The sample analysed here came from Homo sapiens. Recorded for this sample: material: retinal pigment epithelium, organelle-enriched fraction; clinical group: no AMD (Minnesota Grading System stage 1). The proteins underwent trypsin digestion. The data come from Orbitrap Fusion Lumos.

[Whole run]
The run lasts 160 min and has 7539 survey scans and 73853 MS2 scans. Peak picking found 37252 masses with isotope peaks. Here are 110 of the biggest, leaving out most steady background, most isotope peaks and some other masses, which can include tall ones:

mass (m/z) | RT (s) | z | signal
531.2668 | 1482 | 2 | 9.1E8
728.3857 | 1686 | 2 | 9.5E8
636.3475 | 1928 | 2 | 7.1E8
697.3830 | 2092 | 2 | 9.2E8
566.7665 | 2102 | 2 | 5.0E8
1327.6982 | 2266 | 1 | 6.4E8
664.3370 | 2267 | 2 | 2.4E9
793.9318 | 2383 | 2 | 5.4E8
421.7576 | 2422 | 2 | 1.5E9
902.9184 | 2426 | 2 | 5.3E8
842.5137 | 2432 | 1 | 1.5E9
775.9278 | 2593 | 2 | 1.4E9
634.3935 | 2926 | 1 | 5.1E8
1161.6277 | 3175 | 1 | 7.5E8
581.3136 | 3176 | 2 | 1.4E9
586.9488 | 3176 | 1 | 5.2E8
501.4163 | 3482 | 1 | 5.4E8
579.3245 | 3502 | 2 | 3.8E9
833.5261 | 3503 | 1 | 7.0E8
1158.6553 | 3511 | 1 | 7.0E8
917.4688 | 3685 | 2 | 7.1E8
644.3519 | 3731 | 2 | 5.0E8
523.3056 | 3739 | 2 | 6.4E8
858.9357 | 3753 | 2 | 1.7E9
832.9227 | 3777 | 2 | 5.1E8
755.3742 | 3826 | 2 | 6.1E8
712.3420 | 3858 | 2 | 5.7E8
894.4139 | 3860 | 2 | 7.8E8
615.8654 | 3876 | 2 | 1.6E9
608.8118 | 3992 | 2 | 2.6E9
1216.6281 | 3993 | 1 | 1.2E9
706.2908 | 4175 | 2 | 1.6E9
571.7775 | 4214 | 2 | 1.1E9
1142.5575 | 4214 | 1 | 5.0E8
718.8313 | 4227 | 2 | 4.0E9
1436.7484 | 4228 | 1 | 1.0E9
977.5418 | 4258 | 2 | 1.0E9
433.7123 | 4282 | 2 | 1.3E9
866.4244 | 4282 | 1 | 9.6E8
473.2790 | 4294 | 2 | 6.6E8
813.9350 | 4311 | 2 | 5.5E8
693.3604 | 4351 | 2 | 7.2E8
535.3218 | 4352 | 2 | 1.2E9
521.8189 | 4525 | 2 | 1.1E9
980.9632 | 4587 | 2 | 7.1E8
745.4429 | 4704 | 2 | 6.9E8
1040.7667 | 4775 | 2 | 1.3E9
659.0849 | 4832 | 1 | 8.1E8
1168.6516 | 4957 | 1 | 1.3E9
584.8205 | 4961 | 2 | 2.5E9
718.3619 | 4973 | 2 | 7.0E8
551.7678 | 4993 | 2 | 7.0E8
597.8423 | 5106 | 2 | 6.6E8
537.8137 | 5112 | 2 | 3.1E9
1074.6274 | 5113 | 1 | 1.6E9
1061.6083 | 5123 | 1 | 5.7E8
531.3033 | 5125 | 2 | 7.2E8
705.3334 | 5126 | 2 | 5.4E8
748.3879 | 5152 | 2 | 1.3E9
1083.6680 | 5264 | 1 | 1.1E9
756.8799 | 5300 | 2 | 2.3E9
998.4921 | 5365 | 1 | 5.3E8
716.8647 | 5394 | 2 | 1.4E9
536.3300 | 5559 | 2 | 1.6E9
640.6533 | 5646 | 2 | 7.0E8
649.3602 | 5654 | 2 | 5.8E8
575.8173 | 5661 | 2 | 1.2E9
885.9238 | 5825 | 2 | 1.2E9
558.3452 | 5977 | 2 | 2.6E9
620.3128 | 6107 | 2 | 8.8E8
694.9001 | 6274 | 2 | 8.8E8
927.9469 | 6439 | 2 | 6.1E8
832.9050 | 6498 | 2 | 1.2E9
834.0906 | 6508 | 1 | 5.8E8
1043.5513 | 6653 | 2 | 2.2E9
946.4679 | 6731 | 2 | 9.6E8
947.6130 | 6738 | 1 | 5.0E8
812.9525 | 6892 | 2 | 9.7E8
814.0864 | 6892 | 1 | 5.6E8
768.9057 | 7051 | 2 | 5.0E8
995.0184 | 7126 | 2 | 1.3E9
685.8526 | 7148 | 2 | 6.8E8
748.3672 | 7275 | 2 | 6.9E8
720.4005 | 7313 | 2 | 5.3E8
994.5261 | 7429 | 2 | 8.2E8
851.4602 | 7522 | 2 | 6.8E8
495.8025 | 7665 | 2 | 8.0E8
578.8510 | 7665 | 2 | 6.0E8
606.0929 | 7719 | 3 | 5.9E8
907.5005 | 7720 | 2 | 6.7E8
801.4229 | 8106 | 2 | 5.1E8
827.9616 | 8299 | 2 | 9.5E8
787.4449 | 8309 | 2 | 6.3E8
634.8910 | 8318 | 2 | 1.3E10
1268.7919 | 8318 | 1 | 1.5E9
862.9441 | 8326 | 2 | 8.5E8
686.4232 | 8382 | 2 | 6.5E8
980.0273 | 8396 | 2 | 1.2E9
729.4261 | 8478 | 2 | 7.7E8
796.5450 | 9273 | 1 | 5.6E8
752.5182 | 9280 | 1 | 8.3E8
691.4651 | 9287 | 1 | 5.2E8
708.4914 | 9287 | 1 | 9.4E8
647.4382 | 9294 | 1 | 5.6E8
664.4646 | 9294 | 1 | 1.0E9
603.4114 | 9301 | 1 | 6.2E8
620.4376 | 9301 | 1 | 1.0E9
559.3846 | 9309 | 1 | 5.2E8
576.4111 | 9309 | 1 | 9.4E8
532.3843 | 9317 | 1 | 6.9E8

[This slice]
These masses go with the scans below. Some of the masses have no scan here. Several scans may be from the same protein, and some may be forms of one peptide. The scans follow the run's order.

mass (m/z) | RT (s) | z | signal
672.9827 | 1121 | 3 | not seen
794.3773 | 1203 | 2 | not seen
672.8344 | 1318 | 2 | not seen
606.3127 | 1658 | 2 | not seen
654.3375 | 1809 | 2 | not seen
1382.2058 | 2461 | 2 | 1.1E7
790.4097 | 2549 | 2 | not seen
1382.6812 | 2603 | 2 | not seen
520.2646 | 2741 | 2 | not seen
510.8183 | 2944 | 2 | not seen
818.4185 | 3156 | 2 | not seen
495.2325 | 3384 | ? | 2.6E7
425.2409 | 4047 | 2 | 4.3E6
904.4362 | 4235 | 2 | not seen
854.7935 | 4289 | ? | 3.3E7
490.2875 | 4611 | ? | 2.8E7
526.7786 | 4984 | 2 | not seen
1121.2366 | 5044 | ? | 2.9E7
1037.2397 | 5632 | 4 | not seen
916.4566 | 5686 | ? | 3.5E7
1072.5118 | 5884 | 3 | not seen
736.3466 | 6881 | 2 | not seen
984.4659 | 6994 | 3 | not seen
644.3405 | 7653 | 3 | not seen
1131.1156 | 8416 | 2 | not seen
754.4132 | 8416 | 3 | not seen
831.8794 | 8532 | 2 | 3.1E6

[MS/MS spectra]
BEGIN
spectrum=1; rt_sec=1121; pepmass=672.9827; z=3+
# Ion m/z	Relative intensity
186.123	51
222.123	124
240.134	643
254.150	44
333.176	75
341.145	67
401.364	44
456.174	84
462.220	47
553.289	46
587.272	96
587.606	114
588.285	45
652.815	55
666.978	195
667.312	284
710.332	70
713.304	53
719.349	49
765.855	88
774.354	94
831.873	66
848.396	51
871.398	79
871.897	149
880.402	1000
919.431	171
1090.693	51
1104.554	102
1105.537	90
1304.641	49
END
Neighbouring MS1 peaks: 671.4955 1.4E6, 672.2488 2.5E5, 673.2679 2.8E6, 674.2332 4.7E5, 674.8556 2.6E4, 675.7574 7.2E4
Annotated peaks: {"880.402": "y16 2+", "240.134": "b2-H2O", "667.312": "precursor-NH3 3+", "666.978": "precursor-H2O 3+", "919.431": "y8", "871.897": "y16-NH3 2+", "587.606": "y16 3+ 13C", "1104.554": "y10", "587.272": "y16 3+", "774.354": "y14 2+", "765.855": "y14-NH3 2+", "456.174": "internal PDQD", "871.398": "b16 2+", "333.176": "y3", "710.332": "y13 2+", "341.145": "internal PDQ", "831.873": "y15 2+", "652.815": "y12 2+", "713.304": "b6", "848.396": "y7", "186.123": "internal GK", "719.349": "y6", "1304.641": "y12", "462.220": "y4"}
Ranking:
- EKPDQDAEGKAEEKEGEK (99%)

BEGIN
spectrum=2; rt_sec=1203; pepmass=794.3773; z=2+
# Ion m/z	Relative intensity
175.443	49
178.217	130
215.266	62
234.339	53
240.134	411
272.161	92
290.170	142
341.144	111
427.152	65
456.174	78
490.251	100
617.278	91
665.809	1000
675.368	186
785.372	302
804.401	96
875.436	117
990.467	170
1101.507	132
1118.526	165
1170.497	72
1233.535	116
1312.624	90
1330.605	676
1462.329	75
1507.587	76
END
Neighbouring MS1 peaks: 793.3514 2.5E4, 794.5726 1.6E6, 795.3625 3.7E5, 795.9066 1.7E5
Relative to scan 1, this peptide measures about 429.19 Da lighter. Shifted by that mass, divided by the ion's charge: scan 1's y6 to 290.170 (y2 here), y8 to 490.251 (y4 here), y10 to 675.368 (y6 here), y12 to 875.436 (y8 here), y15 2+ to 617.278 (y11 2+ here).
Annotated peaks: {"665.809": "y12 2+", "1330.605": "y12", "240.134": "b2-H2O", "785.372": "precursor-H2O 2+", "675.368": "y6", "990.467": "y9", "1118.526": "y10", "290.170": "y2", "1101.507": "y10-NH3", "875.436": "y8", "1233.535": "y11", "341.144": "internal PDQ", "490.251": "y4", "804.401": "y7", "272.161": "y2-H2O", "617.278": "y11 2+", "1312.624": "y12-H2O", "456.174": "internal PDQD"}
Ranking:
- EKPDQDAEGKAEE[Methyl]K (85%)

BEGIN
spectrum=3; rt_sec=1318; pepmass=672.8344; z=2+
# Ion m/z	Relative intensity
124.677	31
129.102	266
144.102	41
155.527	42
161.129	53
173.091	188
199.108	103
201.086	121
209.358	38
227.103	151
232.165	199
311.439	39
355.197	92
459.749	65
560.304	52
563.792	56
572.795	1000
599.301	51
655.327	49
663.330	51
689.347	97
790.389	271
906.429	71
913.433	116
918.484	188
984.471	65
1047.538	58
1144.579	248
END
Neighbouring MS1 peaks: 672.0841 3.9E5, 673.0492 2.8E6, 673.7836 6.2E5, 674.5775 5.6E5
Annotated peaks: -
Ranking: no reliable match

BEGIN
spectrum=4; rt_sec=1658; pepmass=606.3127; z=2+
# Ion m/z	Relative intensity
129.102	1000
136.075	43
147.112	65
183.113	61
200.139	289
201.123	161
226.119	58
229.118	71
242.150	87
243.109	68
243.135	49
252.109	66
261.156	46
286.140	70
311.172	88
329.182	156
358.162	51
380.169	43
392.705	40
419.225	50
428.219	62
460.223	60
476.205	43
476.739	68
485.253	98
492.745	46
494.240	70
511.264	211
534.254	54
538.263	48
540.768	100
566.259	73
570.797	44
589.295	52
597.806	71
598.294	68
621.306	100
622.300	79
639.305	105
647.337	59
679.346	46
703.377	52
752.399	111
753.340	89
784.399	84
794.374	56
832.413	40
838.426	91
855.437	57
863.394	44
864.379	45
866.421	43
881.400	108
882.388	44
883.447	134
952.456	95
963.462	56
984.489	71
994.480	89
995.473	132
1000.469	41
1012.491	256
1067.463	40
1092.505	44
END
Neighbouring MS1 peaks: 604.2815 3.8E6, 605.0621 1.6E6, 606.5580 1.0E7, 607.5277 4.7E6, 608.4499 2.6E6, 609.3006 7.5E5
Annotated peaks: {"200.139": "b2", "1012.491": "y8", "511.264": "y4", "329.182": "b3", "883.447": "y7", "995.473": "y8-NH3", "752.399": "y6", "540.768": "b9 2+", "838.426": "b7", "994.480": "y8-H2O", "311.172": "b3-H2O", "242.150": "y2-H2O", "622.300": "y5-NH3", "597.806": "precursor-NH3 2+", "494.240": "y4-NH3", "476.739": "b8 2+", "183.113": "b2-NH3", "460.223": "b4", "243.135": "y2-NH3", "570.797": "y9 2+", "380.169": "internal QHN", "866.421": "y7-NH3"}
Ranking:
- AKEMLQHNQL (99%)

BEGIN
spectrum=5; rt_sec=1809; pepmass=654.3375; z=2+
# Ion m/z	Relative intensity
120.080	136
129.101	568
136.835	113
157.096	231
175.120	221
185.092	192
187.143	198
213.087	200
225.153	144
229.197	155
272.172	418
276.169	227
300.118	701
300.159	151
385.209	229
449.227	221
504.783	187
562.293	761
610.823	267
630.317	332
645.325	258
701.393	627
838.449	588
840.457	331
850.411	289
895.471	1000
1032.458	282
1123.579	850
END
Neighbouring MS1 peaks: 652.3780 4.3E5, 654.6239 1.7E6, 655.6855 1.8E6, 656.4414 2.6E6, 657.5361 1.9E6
Annotated peaks: {"895.471": "y8", "1123.579": "y10", "562.293": "y10 2+", "300.118": "b3", "701.393": "y6", "838.449": "y7", "272.172": "y2", "610.823": "y11 2+", "645.325": "precursor-H2O 2+", "157.096": "a2", "175.120": "y1", "213.087": "internal PD", "185.092": "b2", "504.783": "y9 2+"}
Ranking:
- SPDLGHSTQIPR (99%)

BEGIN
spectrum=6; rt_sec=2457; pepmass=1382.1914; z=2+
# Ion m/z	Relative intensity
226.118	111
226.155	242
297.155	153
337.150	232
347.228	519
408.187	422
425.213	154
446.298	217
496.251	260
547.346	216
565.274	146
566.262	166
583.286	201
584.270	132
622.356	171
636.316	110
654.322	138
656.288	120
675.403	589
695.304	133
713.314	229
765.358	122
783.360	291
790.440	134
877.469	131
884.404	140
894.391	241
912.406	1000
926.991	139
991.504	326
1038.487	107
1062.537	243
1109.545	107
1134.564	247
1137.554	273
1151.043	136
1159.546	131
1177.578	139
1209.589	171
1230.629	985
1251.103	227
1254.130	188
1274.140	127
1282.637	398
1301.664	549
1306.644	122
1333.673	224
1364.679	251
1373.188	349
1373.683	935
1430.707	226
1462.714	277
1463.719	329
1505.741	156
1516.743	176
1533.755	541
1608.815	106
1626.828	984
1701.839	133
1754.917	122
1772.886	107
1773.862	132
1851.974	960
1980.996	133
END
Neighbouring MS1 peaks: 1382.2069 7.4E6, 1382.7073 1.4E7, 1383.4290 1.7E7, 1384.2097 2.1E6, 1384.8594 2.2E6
Annotated peaks: {"912.406": "b10", "1230.629": "y12", "1626.828": "y16", "1851.974": "y18", "1373.683": "precursor-NH3 2+", "675.403": "y6", "1301.664": "y13", "1533.755": "b16", "347.228": "y3", "408.187": "b5-NH3", "1282.637": "y26 2+", "1373.188": "precursor-H2O 2+", "1463.719": "b15 13C", "991.504": "y9", "783.360": "b9", "1462.714": "b15", "1137.554": "b12", "496.251": "b6", "1134.564": "y22 2+", "1062.537": "y10", "226.155": "internal PK", "894.391": "b10-H2O", "337.150": "b4-NH3", "1251.103": "b26-NH3 2+", "1430.707": "y14", "1333.673": "b14", "446.298": "y4", "547.346": "y5", "583.286": "b7", "1254.130": "y25 2+", "1516.743": "b16-NH3", "622.356": "internal PKPVEA", "566.262": "b7-NH3", "425.213": "b5", "297.155": "internal GPAA", "565.274": "b7-H2O", "884.404": "a10", "654.322": "b8", "1151.043": "b24-NH3 2+", "790.440": "y7", "1980.996": "y19", "1701.839": "b18", "1159.546": "b24 2+", "877.469": "y8", "1274.140": "y26-NH3 2+", "765.358": "b9-H2O", "1754.917": "y17", "226.118": "internal GPA", "636.316": "b8-H2O", "1772.886": "b19", "1608.815": "y16-H2O"}
Ranking:
- AQGPAASAEEPKPVEAPAANSDQTVTVK (99%)

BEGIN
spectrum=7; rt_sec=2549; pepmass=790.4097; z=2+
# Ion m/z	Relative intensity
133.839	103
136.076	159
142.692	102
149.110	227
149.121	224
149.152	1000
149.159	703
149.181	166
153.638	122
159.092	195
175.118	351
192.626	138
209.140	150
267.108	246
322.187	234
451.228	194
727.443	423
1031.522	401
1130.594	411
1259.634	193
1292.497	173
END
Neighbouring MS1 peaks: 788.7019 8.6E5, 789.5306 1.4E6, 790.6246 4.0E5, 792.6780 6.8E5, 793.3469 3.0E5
Annotated peaks: -
Ranking: no reliable match
Part of the spectrum fits: AIHEVFEVGVTSHR (2+), giving y1 175.118, b3 322.187, b4 451.228, y9 1031.522, y10 1130.594, y11 1259.634

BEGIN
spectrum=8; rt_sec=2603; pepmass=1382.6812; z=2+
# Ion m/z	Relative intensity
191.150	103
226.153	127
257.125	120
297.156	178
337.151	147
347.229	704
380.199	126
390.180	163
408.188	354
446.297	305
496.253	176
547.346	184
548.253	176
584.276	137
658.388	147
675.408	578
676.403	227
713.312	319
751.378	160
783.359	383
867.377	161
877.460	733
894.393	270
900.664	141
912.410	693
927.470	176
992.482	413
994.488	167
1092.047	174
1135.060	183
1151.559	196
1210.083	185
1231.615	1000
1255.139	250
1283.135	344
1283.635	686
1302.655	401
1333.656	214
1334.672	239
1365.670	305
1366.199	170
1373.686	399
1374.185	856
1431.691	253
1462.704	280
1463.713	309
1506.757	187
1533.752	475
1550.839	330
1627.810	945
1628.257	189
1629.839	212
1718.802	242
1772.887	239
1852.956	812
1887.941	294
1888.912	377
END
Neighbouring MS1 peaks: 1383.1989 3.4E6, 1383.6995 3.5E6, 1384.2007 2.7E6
Against scan 6, this peptide measures about 0.98 Da heavier. Shared peaks include that scan's b15, b16, b19, y3, y4, y5, y6 and y8. Shifted by that mass: that scan's y9 to 992.482, y12 to 1231.615, y13 to 1302.655, y14 to 1431.691, y16 to 1627.810.
Annotated peaks: {"1231.615": "y12", "1627.810": "y16", "1374.185": "precursor-NH3 2+", "1852.956": "y18", "877.460": "y8", "347.229": "y3", "912.410": "b10", "1283.635": "y26 2+ 13C", "675.408": "y6", "1533.752": "b16", "992.482": "y9", "1302.655": "y13", "1373.686": "precursor-H2O 2+", "783.359": "b9", "408.188": "b5-NH3", "1283.135": "y26 2+", "1463.713": "b15 13C", "446.297": "y4", "1887.941": "b20", "1462.704": "b15", "894.393": "b10-H2O", "1431.691": "y14", "1772.887": "b19", "1333.656": "b14", "547.346": "y5", "1135.060": "y22 2+", "297.156": "internal GPAA", "496.253": "b6", "658.388": "y6-NH3", "337.151": "b4-NH3", "226.153": "internal PK", "257.125": "b3"}
Ranking:
- AQGPAASAEEPKPVEAPAAN[Deamidated]SDQTVTVK (99%)

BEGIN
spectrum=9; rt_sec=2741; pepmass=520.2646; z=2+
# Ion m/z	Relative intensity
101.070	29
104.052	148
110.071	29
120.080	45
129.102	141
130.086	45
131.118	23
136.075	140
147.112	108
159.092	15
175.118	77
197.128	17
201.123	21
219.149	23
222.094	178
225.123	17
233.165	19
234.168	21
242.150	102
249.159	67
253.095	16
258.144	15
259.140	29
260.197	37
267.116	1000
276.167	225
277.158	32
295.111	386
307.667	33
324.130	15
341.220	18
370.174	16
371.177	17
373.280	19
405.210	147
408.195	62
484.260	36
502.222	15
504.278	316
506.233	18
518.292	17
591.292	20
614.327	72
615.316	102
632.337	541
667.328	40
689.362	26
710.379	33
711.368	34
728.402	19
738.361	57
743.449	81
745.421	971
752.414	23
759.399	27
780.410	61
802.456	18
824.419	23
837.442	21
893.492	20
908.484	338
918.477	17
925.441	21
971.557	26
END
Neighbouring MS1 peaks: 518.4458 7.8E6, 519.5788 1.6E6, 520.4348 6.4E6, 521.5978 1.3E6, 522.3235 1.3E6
Annotated peaks: {"267.116": "a2", "745.421": "y6", "632.337": "y5", "295.111": "b2", "908.484": "y7", "504.278": "y4", "276.167": "y2", "104.052": "immonium M", "405.210": "y3", "136.075": "immonium Y", "615.316": "y5-NH3", "242.150": "internal LQ", "175.118": "y1", "614.327": "y5-H2O", "408.195": "b3", "307.667": "y5-H2O 2+", "259.140": "y2-NH3", "101.070": "immonium Q", "341.220": "internal LQV"}
Ranking:
- MYLQVETR (99%)

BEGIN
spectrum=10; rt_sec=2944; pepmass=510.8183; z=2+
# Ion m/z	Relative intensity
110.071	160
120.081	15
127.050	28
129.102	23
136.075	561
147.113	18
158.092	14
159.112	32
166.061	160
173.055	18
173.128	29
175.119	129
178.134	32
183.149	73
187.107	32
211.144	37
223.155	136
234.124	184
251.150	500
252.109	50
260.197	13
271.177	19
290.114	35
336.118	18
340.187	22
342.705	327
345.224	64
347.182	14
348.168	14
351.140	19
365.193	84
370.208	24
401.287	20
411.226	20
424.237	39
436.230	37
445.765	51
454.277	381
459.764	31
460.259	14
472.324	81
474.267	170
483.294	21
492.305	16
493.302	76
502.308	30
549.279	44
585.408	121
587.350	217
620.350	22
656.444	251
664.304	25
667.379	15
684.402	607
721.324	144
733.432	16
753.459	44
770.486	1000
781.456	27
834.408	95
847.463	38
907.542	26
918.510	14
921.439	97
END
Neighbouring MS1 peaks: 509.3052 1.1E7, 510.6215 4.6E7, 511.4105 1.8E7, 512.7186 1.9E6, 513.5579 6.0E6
Annotated peaks: {"770.486": "y7", "251.150": "b2", "454.277": "y8 2+", "656.444": "y6", "110.071": "immonium H", "223.155": "a2", "175.119": "y1", "585.408": "y5", "365.193": "b3", "472.324": "y4", "445.765": "y8-NH3 2+", "252.109": "internal HN", "753.459": "y7-NH3", "436.230": "b4", "502.308": "precursor-NH3 2+", "907.542": "y8", "370.208": "internal NALA", "620.350": "b6", "401.287": "y3", "271.177": "y2-NH3", "733.432": "b7", "347.182": "b3-H2O", "348.168": "b3-NH3", "158.092": "y1-NH3"}
Ranking:
- LHNALALIR (99%)
Another precursor seems to contribute: GDYPLEAVR (2+), giving b2 173.055, b3 336.118, y3 345.224, y4 474.267, y5 587.350, y6 684.402, y7 847.463

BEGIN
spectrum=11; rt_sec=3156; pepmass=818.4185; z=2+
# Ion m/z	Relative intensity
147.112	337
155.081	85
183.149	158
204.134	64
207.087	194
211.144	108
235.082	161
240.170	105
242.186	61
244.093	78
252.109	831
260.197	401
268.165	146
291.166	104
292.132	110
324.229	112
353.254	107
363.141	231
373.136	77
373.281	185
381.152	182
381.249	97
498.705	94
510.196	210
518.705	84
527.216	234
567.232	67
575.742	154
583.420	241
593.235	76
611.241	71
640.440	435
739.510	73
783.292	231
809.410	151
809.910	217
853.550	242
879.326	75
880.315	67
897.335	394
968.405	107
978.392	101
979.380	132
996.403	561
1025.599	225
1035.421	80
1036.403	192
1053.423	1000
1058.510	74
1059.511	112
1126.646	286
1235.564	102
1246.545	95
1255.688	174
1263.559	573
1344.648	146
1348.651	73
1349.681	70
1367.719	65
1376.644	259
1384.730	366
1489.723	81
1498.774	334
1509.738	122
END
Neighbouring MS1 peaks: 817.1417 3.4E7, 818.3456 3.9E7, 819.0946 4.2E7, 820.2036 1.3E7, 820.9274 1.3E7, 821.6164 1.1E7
Annotated peaks: {"1053.423": "b10", "252.109": "b2", "1263.559": "b12", "996.403": "b9", "640.440": "y6", "260.197": "y2", "897.335": "b8", "1384.730": "y13", "147.112": "y1", "1498.774": "y14", "1126.646": "y11", "1376.644": "b13", "853.550": "y8", "583.420": "y5", "527.216": "b10 2+", "363.141": "b3-H2O", "783.292": "b7", "1025.599": "y10", "809.910": "precursor-NH3 2+", "510.196": "b4", "1036.403": "b10-NH3", "373.281": "y3", "381.152": "b3", "1255.688": "y12", "235.082": "b2-NH3", "183.149": "internal PL-CO", "575.742": "b11 2+", "809.410": "precursor-H2O 2+", "268.165": "internal GPL", "979.380": "b9-NH3", "324.229": "internal PLI", "211.144": "internal PL", "968.405": "a9", "1235.564": "a12", "978.392": "b9-H2O", "381.249": "internal GPLI", "1246.545": "b12-NH3", "498.705": "b9 2+", "155.081": "internal GP", "518.705": "b10-NH3 2+", "1489.723": "b14", "1035.421": "b10-H2O", "244.093": "internal NE", "373.136": "internal NEE", "593.235": "b5-H2O", "879.326": "b8-H2O", "739.510": "y7", "1348.651": "a13", "611.241": "b5", "880.315": "b8-NH3", "567.232": "b11-NH3 2+", "242.186": "y2-H2O"}
Ranking:
- HNEETGDNVGPLIIK (99%)

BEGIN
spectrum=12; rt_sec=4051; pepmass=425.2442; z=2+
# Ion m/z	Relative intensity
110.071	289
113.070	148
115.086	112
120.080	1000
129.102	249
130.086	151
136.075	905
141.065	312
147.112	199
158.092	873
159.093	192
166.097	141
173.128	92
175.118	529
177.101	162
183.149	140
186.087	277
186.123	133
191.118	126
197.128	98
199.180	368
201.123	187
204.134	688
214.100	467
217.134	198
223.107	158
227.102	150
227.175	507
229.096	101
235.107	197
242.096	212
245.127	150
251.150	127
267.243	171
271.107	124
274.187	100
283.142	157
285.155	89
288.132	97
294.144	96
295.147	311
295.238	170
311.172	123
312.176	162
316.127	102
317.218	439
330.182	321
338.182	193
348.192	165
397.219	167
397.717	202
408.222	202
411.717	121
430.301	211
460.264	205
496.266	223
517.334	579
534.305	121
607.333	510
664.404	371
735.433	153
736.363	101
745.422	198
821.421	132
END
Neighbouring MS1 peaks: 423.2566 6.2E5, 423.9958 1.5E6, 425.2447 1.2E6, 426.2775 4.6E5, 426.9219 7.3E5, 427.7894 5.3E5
Annotated peaks: {"120.080": "immonium F", "158.092": "a2", "204.134": "y2", "517.334": "y5", "317.218": "y3", "664.404": "y6", "330.182": "internal FSL-H2O", "186.087": "b2", "129.102": "y1-H2O", "430.301": "y4", "147.112": "y1", "348.192": "internal FSL", "735.433": "y7", "130.086": "y1-NH3", "186.123": "y2-H2O", "316.127": "b3-NH3"}
Ranking:
- NAFSLLGK (99%)

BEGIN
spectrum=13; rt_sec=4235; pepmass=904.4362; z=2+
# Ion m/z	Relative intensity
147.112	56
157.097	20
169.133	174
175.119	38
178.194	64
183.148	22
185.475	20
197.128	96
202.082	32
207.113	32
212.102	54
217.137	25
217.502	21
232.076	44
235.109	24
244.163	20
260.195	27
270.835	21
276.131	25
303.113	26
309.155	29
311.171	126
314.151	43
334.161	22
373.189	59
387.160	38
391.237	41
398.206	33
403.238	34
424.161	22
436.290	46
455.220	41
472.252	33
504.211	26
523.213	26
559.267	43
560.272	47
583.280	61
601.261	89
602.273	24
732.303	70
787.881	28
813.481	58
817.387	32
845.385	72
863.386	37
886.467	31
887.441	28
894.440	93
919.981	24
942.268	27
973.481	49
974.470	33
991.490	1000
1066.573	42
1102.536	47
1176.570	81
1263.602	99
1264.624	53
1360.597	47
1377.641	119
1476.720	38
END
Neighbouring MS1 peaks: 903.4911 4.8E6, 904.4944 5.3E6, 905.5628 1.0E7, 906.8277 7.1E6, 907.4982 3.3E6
Annotated peaks: {"991.490": "y8", "169.133": "internal PV-CO", "311.171": "internal PVN", "1377.641": "y12", "1263.602": "y11", "197.128": "internal PV", "894.440": "y7", "601.261": "internal PPNYE", "1176.570": "y10", "732.303": "internal PPNYEM", "583.280": "internal PVNSGQ", "147.112": "y1", "212.102": "internal PN", "973.481": "y8-H2O", "1102.536": "y9-NH3", "1360.597": "y12-NH3", "560.272": "y9 2+", "314.151": "b3-H2O", "391.237": "y3", "387.160": "internal NSGQ", "1476.720": "y13", "398.206": "internal SPVN", "974.470": "y8-NH3", "207.113": "a2", "202.082": "internal NS", "817.387": "b8", "309.155": "internal PPN", "260.195": "y2", "504.211": "internal PNYE", "235.109": "b2"}
Ranking:
- FSPVNSGQPPNYEMLK (99%)

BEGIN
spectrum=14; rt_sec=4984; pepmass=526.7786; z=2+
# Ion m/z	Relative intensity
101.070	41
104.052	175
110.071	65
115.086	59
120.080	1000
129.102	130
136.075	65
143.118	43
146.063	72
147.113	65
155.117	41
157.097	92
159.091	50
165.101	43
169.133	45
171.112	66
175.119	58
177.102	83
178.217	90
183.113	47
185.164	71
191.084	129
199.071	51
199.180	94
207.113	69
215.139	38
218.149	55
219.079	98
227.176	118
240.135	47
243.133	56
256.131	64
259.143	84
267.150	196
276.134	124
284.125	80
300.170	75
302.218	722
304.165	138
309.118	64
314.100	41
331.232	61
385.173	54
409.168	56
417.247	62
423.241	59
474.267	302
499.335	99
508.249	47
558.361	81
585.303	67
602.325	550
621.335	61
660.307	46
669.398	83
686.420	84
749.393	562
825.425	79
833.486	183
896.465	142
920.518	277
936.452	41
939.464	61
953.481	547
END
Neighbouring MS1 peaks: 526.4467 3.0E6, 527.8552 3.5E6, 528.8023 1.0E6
Annotated peaks: {"120.080": "immonium F", "302.218": "y2", "749.393": "y6", "602.325": "y5", "953.481": "y8", "474.267": "y4", "896.465": "y7", "304.165": "b3", "129.102": "a2", "276.134": "internal FQ", "157.097": "b2", "585.303": "y5-NH3", "417.247": "y3", "101.070": "immonium Q", "936.452": "y8-NH3"}
Ranking:
- VGFFQGDIR[Methyl] (55%)
- VGFFQGD[Methyl]IR (15%)

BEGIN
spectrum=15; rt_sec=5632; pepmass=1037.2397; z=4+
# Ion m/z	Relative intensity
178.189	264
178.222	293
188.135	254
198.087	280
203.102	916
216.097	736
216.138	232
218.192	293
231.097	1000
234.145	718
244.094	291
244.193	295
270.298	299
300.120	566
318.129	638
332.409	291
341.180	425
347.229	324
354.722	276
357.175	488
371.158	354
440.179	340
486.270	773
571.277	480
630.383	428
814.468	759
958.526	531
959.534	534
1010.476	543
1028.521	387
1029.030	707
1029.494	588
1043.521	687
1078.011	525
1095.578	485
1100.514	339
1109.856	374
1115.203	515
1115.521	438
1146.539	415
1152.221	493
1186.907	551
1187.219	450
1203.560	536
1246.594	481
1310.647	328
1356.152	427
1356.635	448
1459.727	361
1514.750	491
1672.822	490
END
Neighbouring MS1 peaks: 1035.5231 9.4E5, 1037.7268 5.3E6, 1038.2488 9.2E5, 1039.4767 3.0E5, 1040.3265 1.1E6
Annotated peaks: {"231.097": "b2", "203.102": "a2", "814.468": "y8", "234.145": "y2", "318.129": "b3", "300.120": "b3-H2O", "959.534": "y10 13C", "958.526": "y10", "1078.011": "y20 2+", "1095.578": "y11", "1246.594": "y23 2+", "571.277": "b6-H2O", "630.383": "y6", "1146.539": "b22 2+", "371.158": "b4-H2O", "1100.514": "b11-H2O", "347.229": "y3"}
Ranking:
- TESASLSQSQVNGFFASHLGDQTWQESQHGSPSPSVISK (90%)

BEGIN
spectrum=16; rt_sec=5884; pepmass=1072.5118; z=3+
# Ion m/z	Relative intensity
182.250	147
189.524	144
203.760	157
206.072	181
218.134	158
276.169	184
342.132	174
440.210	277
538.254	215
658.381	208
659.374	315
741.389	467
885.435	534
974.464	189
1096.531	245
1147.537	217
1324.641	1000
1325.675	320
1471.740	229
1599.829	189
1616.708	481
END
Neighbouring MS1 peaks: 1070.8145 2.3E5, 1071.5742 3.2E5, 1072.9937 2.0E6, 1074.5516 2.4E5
Annotated peaks: {"1324.641": "b12", "885.435": "b8", "1616.708": "y13", "741.389": "b6", "440.210": "internal PNLD", "1096.531": "b10", "1471.740": "b13", "1147.537": "y9", "538.254": "y4", "1599.829": "b14", "276.169": "internal FK"}
Ranking:
- RILNEDGSPNLDFKPEDQPHFDIKDEF (90%)

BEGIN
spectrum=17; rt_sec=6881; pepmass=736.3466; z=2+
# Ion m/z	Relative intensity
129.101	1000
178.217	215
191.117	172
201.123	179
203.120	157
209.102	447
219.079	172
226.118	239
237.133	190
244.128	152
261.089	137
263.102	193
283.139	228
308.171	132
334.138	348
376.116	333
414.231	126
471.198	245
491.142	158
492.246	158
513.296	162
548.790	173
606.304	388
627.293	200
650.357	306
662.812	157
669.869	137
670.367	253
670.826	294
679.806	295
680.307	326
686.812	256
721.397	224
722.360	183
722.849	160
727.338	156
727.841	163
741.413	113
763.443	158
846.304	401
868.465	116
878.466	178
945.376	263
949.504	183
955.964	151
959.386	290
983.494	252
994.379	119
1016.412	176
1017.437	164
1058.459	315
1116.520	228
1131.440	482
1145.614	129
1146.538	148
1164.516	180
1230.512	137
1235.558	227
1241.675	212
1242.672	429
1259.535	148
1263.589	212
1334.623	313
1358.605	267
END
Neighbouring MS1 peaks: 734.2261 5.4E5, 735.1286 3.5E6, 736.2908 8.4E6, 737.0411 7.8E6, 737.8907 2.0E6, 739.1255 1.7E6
Annotated peaks: -
Ranking: none found

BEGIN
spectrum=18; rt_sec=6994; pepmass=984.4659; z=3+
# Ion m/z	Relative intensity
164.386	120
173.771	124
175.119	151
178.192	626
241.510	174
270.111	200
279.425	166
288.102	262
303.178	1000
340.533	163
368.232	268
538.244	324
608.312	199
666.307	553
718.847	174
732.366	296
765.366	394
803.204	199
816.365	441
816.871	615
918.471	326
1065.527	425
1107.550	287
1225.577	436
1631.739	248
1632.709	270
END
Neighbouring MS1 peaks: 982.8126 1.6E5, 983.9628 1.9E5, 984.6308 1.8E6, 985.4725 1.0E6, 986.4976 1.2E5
Annotated peaks: {"303.178": "y2", "816.871": "y15 2+ 13C", "666.307": "b5", "816.365": "y15 2+", "1225.577": "y11", "1065.527": "y10", "765.366": "b6", "918.471": "y9", "538.244": "b4", "732.366": "y7", "1107.550": "b10", "288.102": "b2", "1631.739": "y15", "270.111": "internal PGD", "175.119": "y1"}
Ranking:
- [Acetyl]-MNLHQVLTGAVNPGDHC[Carbamidomethyl]FSVGSIGDQR (90%)

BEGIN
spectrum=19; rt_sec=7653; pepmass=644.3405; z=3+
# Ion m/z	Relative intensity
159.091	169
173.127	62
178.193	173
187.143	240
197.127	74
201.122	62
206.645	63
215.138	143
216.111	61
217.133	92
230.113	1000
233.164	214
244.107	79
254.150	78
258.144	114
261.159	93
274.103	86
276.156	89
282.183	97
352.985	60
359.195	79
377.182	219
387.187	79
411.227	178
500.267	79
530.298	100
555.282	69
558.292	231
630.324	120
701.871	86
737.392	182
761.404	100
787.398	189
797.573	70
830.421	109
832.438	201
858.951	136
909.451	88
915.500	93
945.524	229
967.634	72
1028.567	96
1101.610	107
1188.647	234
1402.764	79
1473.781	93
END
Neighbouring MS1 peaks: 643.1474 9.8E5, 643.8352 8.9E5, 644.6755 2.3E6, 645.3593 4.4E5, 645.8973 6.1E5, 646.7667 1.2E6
Annotated peaks: {"187.143": "a2", "1188.647": "y11", "945.524": "y8", "832.438": "y7", "737.392": "y14 2+", "159.091": "immonium W", "215.138": "b2", "858.951": "y16 2+", "258.144": "y2-H2O", "830.421": "b8", "1101.610": "y10", "761.404": "y6", "1473.781": "y14", "276.156": "y2", "909.451": "y17 2+", "701.871": "y13 2+", "244.107": "internal GW", "1402.764": "y13", "254.150": "b3-H2O", "197.127": "b2-H2O", "216.111": "internal GW-CO"}
Ranking:
- LTGWADVSGVLAELKDEK (99%)

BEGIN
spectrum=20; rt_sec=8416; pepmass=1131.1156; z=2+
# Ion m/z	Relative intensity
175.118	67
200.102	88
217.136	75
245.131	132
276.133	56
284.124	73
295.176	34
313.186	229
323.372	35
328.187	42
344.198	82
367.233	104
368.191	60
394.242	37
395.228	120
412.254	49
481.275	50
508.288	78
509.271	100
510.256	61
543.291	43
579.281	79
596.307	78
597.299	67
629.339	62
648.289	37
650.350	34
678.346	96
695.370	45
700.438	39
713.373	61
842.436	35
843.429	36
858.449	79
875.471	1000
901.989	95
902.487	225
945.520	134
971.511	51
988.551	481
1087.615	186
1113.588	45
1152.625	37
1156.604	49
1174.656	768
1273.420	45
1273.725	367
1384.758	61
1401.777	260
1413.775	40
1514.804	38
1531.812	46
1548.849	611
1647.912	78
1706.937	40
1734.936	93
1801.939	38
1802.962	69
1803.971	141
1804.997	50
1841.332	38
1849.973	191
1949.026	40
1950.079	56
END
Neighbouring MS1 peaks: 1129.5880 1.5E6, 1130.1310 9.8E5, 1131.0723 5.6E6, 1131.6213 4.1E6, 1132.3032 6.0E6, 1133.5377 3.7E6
Annotated peaks: {"875.471": "y8", "1174.656": "y11", "1548.849": "y14", "988.551": "y9", "1273.725": "y12", "1401.777": "y13", "313.186": "b3", "1849.973": "y17", "1087.615": "y10", "395.228": "b4-NH3", "367.233": "internal VLPG", "509.271": "b5-H2O", "1734.936": "y16", "200.102": "b2", "858.449": "y8-NH3", "508.288": "y4", "1647.912": "y15", "596.307": "b6-H2O", "175.118": "y1", "510.256": "b5-NH3", "713.373": "b7", "1384.758": "y13-NH3", "368.191": "internal PGNV", "276.133": "internal FQ", "412.254": "b4", "1156.604": "b11-H2O", "1531.812": "y14-NH3", "695.370": "b7-H2O", "328.187": "internal LVD", "1949.026": "y18", "394.242": "b4-H2O", "843.429": "b8-NH3", "842.436": "b8-H2O", "295.176": "b3-H2O"}
Ranking:
- QALVDSVFQVSVLPGNVGYLR (99%)

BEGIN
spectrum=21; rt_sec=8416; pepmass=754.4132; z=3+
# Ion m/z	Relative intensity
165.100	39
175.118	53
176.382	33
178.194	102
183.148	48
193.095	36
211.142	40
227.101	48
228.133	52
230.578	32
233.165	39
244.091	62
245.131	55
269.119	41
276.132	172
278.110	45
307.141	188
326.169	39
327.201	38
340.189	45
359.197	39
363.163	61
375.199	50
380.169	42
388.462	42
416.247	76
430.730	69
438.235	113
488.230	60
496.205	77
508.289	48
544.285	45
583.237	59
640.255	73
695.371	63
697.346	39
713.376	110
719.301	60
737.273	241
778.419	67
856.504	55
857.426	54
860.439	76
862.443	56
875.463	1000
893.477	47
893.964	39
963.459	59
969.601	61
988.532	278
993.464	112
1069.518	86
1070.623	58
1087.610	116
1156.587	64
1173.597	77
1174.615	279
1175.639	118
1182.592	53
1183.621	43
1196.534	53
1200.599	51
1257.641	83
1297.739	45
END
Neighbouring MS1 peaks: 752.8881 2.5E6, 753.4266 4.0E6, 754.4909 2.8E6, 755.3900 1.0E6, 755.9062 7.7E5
The same neutral mass as scan 20, at another charge and at about the same time. Shared peaks include that scan's b7, y1, y4, y8, y9 and y10.
Annotated peaks: {"875.463": "y8", "1174.615": "b11", "988.532": "y9", "1087.610": "y10", "438.235": "y8 2+", "713.376": "b7", "860.439": "b8", "778.419": "y7", "1156.587": "b11-H2O", "695.371": "b7-H2O", "175.118": "y1", "375.199": "internal VFQ", "508.289": "y4", "269.119": "internal PGN"}
Ranking:
- QALVDSVFQVSVLPGNVGYLR (90%)

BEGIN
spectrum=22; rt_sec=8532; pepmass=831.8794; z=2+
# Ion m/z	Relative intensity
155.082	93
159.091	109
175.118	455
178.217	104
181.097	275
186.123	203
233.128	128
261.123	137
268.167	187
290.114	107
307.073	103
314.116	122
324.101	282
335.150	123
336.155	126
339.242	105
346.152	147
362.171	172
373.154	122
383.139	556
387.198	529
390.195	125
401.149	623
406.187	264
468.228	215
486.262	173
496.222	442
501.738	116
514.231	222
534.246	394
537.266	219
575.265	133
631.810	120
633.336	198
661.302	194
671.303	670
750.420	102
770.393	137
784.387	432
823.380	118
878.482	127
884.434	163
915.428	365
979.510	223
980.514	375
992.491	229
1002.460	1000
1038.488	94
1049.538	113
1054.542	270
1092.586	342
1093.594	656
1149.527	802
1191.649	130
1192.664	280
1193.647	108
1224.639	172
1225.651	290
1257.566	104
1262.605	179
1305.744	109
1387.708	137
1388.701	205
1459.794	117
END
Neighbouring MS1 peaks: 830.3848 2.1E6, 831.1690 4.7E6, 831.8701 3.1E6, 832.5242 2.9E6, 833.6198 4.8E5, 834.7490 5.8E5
Annotated peaks: {"1002.460": "y8", "1149.527": "y9", "671.303": "y5", "401.149": "b4", "383.139": "b4-H2O", "175.118": "y1", "496.222": "b5-H2O", "784.387": "y6", "534.246": "y4", "915.428": "y7", "406.187": "y3", "514.231": "b5", "661.302": "b6", "1262.605": "y10", "575.265": "y9 2+", "335.150": "y2", "314.116": "b3", "373.154": "a4", "631.810": "y10 2+", "501.738": "y8 2+", "1257.566": "b11"}
Ranking:
- C[Pyro-carbamidomethyl]LGSLFSMLHQAC[Carbamidomethyl]R (70%)

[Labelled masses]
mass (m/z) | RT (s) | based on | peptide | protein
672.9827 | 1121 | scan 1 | EKPDQDAEGKAEEKEGEK | BASP1
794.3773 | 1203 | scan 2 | EKPDQDAEGKAEE[Methyl]K | BASP1
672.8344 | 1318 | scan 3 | unknown | -
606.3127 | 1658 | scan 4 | AKEMLQHNQL | RBP3
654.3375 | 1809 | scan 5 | SPDLGHSTQIPR | PACS1
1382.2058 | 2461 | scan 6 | AQGPAASAEEPKPVEAPAANSDQTVTVK | BASP1
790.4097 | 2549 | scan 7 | unknown | -
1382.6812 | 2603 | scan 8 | AQGPAASAEEPKPVEAPAAN[Deamidated]SDQTVTVK | BASP1
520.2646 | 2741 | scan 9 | MYLQVETR | CYBC1
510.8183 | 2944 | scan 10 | LHNALALIR | EHHADH
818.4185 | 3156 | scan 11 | HNEETGDNVGPLIIK | CISD1
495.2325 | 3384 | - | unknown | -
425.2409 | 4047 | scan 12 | NAFSLLGK | DMXL1 (or a close relative)
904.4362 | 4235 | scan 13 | FSPVNSGQPPNYEMLK | IFITM3 (or a close relative)
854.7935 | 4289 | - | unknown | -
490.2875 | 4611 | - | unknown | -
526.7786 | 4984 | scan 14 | VGFFQGDIR[Methyl] (uncertain) | ACSL5 (or a close relative), if the peptide is right
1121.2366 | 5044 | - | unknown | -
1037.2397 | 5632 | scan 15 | TESASLSQSQVNGFFASHLGDQTWQESQHGSPSPSVISK | PTPN13
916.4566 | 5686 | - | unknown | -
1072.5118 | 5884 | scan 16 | RILNEDGSPNLDFKPEDQPHFDIKDEF | NENF
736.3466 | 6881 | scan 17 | unknown | -
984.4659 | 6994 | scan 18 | [Acetyl]-MNLHQVLTGAVNPGDHC[Carbamidomethyl]FSVGSIGDQR | DMXL1
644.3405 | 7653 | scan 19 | LTGWADVSGVLAELKDEK | SLC2A4
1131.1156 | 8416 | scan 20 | QALVDSVFQVSVLPGNVGYLR | RBP3
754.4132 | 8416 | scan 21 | QALVDSVFQVSVLPGNVGYLR | RBP3
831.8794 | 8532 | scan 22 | C[Pyro-carbamidomethyl]LGSLFSMLHQAC[Carbamidomethyl]R (uncertain) | DYNC1H1, if the peptide is right

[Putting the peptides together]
- Scans 1, 2, 6 and 8: 3 peptides of Brain acid soluble protein 1 (BASP1, P80723). These scans cover residues 56-73 and 199-226 of its 227 residues.
- Scans 4, 20 and 21: 2 peptides of Retinol-binding protein 3 (RBP3, P10745). These scans cover residues 423-443 and 1226-1235 of its 1247 residues.
- Scans 12 and 18: 2 peptides of DmX-like protein 1 (DMXL1, Q9Y485). These scans cover residues 1-27 and 1684-1691 of its 3027 residues. 1 of the peptides could also come from a close relative.